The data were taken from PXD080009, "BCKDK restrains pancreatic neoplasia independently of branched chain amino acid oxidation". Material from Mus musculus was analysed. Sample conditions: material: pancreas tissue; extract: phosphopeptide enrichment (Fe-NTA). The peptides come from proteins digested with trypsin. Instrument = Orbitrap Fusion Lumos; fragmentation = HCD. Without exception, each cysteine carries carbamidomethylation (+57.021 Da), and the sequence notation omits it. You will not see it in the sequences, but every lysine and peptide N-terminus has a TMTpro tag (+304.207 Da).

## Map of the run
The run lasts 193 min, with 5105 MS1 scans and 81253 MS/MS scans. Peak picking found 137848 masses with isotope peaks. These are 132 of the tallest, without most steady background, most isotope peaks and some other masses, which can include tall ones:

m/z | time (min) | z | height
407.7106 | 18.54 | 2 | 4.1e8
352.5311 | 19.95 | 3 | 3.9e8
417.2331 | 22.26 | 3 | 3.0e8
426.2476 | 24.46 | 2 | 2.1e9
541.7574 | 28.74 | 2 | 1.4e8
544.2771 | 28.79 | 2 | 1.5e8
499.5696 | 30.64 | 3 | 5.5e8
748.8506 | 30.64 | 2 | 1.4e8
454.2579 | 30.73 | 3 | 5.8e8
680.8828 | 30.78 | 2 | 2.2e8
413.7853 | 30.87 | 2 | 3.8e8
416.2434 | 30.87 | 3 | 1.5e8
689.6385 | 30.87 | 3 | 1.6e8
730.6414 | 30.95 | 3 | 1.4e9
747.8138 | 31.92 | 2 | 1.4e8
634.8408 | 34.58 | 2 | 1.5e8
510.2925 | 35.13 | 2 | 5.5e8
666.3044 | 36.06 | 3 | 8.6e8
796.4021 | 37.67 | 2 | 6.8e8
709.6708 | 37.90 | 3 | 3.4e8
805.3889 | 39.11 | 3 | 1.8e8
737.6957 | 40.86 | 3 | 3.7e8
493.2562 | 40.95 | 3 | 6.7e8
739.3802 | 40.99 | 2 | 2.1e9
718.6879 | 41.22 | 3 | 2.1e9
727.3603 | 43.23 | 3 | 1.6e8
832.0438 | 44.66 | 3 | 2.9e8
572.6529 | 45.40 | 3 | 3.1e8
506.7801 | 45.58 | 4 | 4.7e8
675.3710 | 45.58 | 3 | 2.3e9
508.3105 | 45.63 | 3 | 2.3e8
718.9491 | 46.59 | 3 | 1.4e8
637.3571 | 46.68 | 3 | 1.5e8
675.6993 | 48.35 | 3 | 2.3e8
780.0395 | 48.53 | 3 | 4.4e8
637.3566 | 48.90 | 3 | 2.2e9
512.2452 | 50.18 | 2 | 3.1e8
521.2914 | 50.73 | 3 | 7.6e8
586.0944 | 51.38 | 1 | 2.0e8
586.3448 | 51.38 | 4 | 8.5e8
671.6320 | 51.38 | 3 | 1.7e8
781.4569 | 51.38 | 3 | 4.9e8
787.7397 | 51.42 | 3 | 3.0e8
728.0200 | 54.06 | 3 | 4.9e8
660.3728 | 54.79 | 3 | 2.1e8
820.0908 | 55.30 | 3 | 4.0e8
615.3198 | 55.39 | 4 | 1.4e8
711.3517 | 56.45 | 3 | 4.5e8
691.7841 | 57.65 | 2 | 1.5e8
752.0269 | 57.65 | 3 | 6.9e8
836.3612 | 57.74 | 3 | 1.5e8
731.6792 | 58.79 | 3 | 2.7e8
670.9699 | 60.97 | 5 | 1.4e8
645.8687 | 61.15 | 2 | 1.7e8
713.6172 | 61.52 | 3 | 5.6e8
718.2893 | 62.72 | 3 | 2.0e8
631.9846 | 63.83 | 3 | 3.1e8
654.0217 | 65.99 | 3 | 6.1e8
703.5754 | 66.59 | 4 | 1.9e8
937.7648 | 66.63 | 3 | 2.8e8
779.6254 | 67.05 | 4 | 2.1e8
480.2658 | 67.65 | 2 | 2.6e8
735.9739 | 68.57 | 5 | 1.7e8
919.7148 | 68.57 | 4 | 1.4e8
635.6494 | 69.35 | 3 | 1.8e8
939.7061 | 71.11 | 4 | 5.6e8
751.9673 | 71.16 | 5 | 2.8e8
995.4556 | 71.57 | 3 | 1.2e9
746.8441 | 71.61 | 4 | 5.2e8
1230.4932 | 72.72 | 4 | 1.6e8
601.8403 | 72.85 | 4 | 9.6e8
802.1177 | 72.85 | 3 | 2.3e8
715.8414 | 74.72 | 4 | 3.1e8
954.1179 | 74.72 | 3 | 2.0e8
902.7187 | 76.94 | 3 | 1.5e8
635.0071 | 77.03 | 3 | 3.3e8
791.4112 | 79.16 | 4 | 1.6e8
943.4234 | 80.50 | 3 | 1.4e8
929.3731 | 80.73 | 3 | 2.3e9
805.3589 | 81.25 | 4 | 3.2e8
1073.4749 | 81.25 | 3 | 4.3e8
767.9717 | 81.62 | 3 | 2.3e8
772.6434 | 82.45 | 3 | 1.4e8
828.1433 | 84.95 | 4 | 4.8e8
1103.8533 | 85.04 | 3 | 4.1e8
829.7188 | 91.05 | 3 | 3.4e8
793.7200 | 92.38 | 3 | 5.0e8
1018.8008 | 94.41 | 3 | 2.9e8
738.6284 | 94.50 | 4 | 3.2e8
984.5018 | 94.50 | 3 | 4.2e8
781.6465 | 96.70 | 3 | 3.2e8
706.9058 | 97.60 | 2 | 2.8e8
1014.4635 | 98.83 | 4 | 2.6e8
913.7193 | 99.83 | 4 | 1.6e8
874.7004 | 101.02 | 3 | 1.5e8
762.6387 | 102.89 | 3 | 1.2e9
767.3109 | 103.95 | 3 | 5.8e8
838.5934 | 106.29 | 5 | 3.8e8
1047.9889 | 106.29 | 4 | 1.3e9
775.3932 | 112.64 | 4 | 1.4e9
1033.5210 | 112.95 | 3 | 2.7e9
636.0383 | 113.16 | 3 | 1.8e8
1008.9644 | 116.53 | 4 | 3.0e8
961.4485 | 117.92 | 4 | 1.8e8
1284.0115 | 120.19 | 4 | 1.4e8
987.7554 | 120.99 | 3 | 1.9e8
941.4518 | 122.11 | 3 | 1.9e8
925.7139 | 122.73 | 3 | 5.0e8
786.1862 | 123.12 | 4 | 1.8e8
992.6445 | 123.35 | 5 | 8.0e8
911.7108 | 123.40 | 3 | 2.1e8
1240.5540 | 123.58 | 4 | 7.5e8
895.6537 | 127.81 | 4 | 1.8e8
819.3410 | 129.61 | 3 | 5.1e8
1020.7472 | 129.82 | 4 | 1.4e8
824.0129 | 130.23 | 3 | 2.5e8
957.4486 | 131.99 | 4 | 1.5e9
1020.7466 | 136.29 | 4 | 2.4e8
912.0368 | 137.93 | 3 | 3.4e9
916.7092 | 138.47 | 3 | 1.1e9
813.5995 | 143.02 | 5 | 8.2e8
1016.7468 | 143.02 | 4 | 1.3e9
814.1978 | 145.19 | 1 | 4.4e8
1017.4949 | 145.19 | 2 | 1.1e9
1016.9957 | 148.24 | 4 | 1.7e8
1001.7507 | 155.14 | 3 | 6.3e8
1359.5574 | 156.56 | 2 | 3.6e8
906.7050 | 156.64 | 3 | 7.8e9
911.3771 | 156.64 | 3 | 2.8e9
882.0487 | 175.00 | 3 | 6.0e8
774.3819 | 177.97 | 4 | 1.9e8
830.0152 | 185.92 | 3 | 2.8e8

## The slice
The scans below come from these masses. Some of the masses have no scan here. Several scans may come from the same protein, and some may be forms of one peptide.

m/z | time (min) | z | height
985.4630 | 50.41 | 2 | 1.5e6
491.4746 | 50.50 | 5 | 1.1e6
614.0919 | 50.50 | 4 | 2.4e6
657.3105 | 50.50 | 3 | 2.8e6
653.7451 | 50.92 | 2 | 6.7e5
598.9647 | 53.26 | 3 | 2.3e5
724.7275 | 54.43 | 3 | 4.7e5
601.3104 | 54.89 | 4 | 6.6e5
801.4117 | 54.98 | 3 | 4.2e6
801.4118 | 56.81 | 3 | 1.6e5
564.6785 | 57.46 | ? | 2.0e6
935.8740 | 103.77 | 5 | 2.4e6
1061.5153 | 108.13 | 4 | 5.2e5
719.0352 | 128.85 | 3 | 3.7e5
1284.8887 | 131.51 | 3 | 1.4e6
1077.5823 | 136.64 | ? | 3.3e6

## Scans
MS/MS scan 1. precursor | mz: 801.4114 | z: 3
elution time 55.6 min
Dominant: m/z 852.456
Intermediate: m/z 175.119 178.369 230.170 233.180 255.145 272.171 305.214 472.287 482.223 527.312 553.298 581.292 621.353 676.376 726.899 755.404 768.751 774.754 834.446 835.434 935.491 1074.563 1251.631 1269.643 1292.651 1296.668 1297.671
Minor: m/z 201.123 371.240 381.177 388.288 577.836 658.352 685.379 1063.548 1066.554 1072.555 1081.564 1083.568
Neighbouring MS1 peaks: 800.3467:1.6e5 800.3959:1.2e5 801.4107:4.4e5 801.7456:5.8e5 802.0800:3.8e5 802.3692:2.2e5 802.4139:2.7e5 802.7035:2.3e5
Assignment: KSNDTSQT[Phospho]PPGETVPR [98%]
Explained peaks:
175.12	y_1
201.12	int(TV)
255.15	y_2-NH3
272.17	y_2
305.21	intact tag
371.24	y_3
381.18	int(PPGE)
472.29	y_4
482.22	int(PPGET)
527.31	b_4^2
577.84	b_5^2
581.29	int(PPGETV)
621.35	b_6^2
658.35	y_6
676.38	b_7-H2O^2
685.38	b_7^2
726.90	b_8-H3PO4^2
755.40	y_7
768.75	parent-H3PO4^3
834.45	y_8-H2O
835.43	y_8-NH3
852.46	y_8
935.49	y_9-H3PO4
1063.55	y_10-H3PO4
1251.63	y_12-H3PO4

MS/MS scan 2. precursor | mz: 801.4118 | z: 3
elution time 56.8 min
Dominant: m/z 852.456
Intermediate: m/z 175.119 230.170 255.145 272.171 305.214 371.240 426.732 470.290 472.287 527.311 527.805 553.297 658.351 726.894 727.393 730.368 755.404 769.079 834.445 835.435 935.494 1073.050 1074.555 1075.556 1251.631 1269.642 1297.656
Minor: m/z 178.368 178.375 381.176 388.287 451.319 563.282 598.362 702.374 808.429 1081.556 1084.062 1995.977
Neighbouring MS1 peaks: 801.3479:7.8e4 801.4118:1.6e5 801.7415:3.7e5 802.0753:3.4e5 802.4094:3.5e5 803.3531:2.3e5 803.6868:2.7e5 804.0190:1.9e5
The same precursor as scan 1. Recurring here: that scan's b_4^2, y_1, y_2, y_3, y_4, y_6, y_7 and y_8.
Assignment: KSNDTSQT[Phospho]PPGETVPR [55%]; else KSNDTS[Phospho]QTPPGETVPR [30%]; else KSNDT[Phospho]SQTPPGETVPR [10%]
The doubt is over which residue is modified.
Explained peaks for the leading candidate:
175.12	y_1
255.15	y_2-NH3
272.17	y_2
305.21	intact tag
371.24	y_3
381.18	int(PPGE)
426.73	y_8^2
472.29	y_4
527.31	b_4^2
658.35	y_6
726.89	b_8-H3PO4^2
755.40	y_7
834.45	y_8-H2O
835.44	y_8-NH3
852.46	y_8
935.49	y_9-H3PO4
1251.63	y_12-H3PO4

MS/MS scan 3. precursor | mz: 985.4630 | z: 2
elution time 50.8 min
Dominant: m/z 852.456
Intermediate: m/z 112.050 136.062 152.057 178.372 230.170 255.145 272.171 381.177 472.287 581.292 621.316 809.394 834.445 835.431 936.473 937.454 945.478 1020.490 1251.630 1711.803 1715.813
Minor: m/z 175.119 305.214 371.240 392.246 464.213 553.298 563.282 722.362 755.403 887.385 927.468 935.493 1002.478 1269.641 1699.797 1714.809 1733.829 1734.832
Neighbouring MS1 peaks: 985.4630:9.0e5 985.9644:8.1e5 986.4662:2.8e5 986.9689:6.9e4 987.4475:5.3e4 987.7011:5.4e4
Against scan 1, this peptide measures about 432.30 Da lighter. The peaks in common include scan 1's y_1, y_2, y_3, y_4, y_7 and y_8.
Assignment: SNDTSQT[Phospho]PPGETVPR [99%]
Explained peaks:
175.12	y_1
255.15	y_2-NH3
272.17	y_2
305.21	intact tag
371.24	y_3
381.18	int(PPGE)
392.25	b_1
472.29	y_4
581.29	int(PPGETV)
621.32	b_3
722.36	b_4
755.40	y_7
809.39	b_5
834.45	y_8-H2O
835.43	y_8-NH3
852.46	y_8
935.49	y_9-H3PO4
936.47	parent-H3PO4^2
937.45	b_6
1020.49	b_7-H3PO4
1251.63	y_12-H3PO4

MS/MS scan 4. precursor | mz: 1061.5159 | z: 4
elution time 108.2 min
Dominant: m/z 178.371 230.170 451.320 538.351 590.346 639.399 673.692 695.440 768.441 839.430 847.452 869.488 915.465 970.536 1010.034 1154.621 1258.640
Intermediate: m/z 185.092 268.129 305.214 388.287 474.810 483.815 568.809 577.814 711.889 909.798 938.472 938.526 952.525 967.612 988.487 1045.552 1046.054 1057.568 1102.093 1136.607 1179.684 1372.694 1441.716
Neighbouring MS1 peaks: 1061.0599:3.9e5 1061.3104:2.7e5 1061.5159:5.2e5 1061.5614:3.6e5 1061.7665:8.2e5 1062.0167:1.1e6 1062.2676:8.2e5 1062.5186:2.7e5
Assignment: TEKPDQDRDPIDALS[Phospho]EDLDSCPSTTETSK [95%]
Explained peaks:
185.09	int(PS)
305.21	intact tag
451.32	y_1
538.35	y_2
568.81	y_8-H2O^2
577.81	y_8^2
590.35	b_5^2
639.40	y_3
673.69	b_12^3
711.89	b_7^2
768.44	y_4
847.45	b_9^2
869.49	y_5
952.53	b_11^2
967.61	b_3
970.54	y_6
1010.03	b_12^2
1045.55	b_13^2
1046.05	b_13^2 iso1
1057.57	y_7
1102.09	b_14^2
1136.61	y_8-H2O
1154.62	y_8
1179.68	b_5
1258.64	b_17-H3PO4^2
1372.69	b_19-H3PO4^2

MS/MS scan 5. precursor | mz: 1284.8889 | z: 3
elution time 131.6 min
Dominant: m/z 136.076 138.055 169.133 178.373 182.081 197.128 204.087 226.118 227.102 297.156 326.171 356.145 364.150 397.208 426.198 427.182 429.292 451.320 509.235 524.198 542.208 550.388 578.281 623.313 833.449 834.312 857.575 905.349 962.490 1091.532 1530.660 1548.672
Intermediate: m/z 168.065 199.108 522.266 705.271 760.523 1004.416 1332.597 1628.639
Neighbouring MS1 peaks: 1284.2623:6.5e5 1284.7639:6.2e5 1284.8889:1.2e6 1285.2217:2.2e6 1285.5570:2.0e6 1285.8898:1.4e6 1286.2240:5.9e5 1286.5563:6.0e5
Assignment: GCTPIEEGS[Phospho]DSEPQAETVPEEADYEAVPVEAY [60%]; else GCTPIEEGSDS[Phospho]EPQAETVPEEADYEAVPVEAY [30%]
The doubt is over which residue is modified.
Explained peaks for the leading candidate:
136.08	imm Y
182.08	y_1
297.16	int(PQA)
326.17	int(VPE)
356.15	int(PEE)
364.15	y_3-H2O
397.21	int(EAVP)
426.20	int(EPQA)
427.18	int(PEEA)
522.27	b_2
542.21	int(PEEAD)
578.28	y_5
623.31	b_3
705.27	int(PEEADY)
833.45	b_5
962.49	b_6
1091.53	b_7
1332.60	b_10-H3PO4
1548.67	b_12-H3PO4
1628.64	b_12-H2O

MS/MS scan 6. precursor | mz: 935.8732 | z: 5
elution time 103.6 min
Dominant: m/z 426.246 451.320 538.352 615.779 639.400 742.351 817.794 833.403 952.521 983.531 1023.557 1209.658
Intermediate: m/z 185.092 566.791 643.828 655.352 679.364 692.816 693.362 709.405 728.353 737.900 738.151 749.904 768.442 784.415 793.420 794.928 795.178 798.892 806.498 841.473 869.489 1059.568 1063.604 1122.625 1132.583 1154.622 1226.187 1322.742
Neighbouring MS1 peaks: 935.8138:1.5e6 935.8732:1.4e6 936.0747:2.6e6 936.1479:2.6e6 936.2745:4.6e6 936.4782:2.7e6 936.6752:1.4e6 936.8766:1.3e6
Assignment: KTEKPDQDRDPIDALS[Phospho]EDLDSCPSTTETSK [50%]; else KTEKPDQDRDPIDALSEDLDS[Phospho]CPSTTETSK [40%]
The doubt is over which residue is modified.
Explained peaks for the leading candidate:
185.09	int(PS)
426.25	y_5-H2O^2
451.32	y_1
538.35	y_2
639.40	y_3
709.41	b_10^3
768.44	y_4
806.50	b_6^2
817.79	b_13^3
841.47	b_14^3
869.49	y_5
952.52	y_6-H2O
1063.60	b_10^2
1154.62	y_8
1226.19	b_13^2

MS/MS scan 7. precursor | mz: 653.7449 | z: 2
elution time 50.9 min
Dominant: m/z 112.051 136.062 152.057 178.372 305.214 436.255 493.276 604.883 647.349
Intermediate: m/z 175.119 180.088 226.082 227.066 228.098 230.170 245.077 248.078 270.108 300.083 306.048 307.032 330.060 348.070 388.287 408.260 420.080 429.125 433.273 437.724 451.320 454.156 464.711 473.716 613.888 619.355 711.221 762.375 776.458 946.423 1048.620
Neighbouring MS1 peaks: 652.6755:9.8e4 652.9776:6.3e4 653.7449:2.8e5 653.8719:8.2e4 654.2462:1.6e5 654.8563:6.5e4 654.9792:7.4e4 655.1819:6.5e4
Assignment: MGPGDS[Phospho]DED [99%]
Explained peaks:
245.08	y_2-H2O
270.11	int(PGD)
305.21	intact tag
408.26	a_1
436.26	b_1
493.28	b_2
619.36	a_4
647.35	b_4
762.38	b_5
946.42	b_7-H3PO4

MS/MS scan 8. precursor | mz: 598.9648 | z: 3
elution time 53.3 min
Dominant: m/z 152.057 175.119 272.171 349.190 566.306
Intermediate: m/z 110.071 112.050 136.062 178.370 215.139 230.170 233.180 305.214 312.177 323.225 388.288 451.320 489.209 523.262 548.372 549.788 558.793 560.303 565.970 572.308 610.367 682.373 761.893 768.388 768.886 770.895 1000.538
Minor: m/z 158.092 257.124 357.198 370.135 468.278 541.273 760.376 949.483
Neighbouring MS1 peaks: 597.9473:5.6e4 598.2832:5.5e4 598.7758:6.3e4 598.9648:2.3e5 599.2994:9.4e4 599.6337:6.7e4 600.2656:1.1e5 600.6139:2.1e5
Assignment: GGPGS[Phospho]ASLSPPRGDR [30%]; else GGPGSASLS[Phospho]PPRGDR [25%]; else GGPGSAS[Phospho]LSPPRGDR [5%]
The doubt is over which residue is modified.
Explained peaks for the leading candidate:
158.09	y_1-NH3
175.12	y_1
305.21	intact tag
349.19	y_6^2
523.26	int(PPRGD)
566.31	parent-H3PO4^3
761.89	b_14-H3PO4^2
1000.54	b_9-H3PO4

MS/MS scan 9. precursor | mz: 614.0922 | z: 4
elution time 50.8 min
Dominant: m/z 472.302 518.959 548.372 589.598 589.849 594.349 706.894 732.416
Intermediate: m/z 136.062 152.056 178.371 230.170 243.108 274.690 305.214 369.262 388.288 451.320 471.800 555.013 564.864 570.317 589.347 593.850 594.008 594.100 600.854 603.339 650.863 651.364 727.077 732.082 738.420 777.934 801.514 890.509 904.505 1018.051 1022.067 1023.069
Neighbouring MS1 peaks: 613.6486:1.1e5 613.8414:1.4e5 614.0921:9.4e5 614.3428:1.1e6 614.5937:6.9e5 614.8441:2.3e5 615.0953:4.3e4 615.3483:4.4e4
Assignment: KHS[Phospho]PDRQDGPVPK [99%]
Explained peaks:
274.69	y_2^2
305.21	intact tag
369.26	b_1^2
451.32	y_1
472.30	b_3-H3PO4^2
548.37	y_2
589.60	parent-H3PO4^4
589.85	parent-H3PO4^4 iso1
600.85	y_8^2
706.89	y_10^2
777.93	b_8-H3PO4^2
801.51	y_5
904.51	b_11-H3PO4^2

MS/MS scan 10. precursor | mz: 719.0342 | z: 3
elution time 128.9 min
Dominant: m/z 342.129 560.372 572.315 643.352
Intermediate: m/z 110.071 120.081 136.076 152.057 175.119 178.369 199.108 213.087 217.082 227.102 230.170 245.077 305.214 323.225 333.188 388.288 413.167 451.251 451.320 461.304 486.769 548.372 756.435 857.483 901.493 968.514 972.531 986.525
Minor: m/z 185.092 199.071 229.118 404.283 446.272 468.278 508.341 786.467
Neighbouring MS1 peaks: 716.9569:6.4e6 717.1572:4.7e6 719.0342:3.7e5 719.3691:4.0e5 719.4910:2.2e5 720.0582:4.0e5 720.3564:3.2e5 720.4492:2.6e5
Assignment: GVVPEDAVETLAGS[Phospho]LGTR [98%]
Explained peaks:
175.12	y_1
199.11	int(PE-CO)
217.08	int(ED-CO)
227.10	int(PE)
229.12	int(VE)
245.08	int(ED)
305.21	intact tag
333.19	y_3
342.13	int(PED)
413.17	int(PEDA)
446.27	y_4
461.30	b_2
560.37	b_3
572.32	y_6-H3PO4
643.35	y_7-H3PO4
756.44	y_8-H3PO4
786.47	b_5
857.48	y_9-H3PO4
901.49	b_6
972.53	b_7
986.53	y_10-H3PO4

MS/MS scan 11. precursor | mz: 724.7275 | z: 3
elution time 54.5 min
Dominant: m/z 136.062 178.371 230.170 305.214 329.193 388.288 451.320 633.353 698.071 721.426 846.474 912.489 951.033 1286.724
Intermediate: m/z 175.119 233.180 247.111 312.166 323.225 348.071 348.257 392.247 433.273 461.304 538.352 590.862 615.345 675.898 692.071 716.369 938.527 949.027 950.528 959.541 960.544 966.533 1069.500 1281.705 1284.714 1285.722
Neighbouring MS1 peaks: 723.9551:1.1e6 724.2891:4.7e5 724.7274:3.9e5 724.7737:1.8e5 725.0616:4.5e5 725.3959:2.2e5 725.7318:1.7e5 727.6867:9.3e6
Assignment: SGTT[Phospho]PKPVTNATPGR [70%]; else SGT[Phospho]TPKPVTNATPGR [20%]
The doubt is over which residue is modified.
Explained peaks for the leading candidate:
175.12	y_1
305.21	intact tag
312.17	y_3-NH3
329.19	y_3
392.25	b_1
633.35	b_4-H3PO4
692.07	parent-H3PO4^3
716.37	y_7
721.43	y_11^2
912.49	y_9

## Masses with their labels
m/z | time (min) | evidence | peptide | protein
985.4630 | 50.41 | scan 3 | SNDTSQT[Phospho]PPGETVPR | Cast
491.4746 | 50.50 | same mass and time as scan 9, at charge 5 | KHS[Phospho]PDRQDGPVPK | Gpkow
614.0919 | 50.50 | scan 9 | KHS[Phospho]PDRQDGPVPK | Gpkow
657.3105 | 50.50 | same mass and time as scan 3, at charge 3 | SNDTSQT[Phospho]PPGETVPR | Cast
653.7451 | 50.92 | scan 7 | MGPGDS[Phospho]DED | Gpkow
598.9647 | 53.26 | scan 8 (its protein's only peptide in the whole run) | GGPGS[Phospho]ASLSPPRGDR (only a guess) | Rnpc3, if the peptide is right (rests on one peptide)
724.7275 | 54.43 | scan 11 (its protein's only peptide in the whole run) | SGTT[Phospho]PKPVTNATPGR (site uncertain) | Cdc5l (rests on one peptide)
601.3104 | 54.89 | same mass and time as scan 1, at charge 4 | KSNDTSQT[Phospho]PPGETVPR | Cast
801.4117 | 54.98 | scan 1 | KSNDTSQT[Phospho]PPGETVPR | Cast
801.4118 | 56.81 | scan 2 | KSNDTSQT[Phospho]PPGETVPR (site uncertain) | Cast
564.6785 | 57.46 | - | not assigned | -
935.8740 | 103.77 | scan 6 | KTEKPDQDRDPIDALS[Phospho]EDLDSCPSTTETSK (site uncertain) | Cast
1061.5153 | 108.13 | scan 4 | TEKPDQDRDPIDALS[Phospho]EDLDSCPSTTETSK | Cast
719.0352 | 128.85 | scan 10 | GVVPEDAVETLAGS[Phospho]LGTR | Cast
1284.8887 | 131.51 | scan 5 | GCTPIEEGS[Phospho]DSEPQAETVPEEADYEAVPVEAY (site uncertain) | Gpkow
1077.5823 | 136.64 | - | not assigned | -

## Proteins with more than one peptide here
- Scans 1, 2, 3, 4, 6 and 10: 5 peptides of Calpastatin (Cast, P51125). These scans cover residues 472-487, 505-522 and 715-744 of its 788 residues.
- Scans 5, 7 and 9: 3 peptides of G-patch domain and KOW motifs-containing protein (Gpkow, Q56A08). These scans cover residues 136-167, 346-358 and 480-488 of its 488 residues.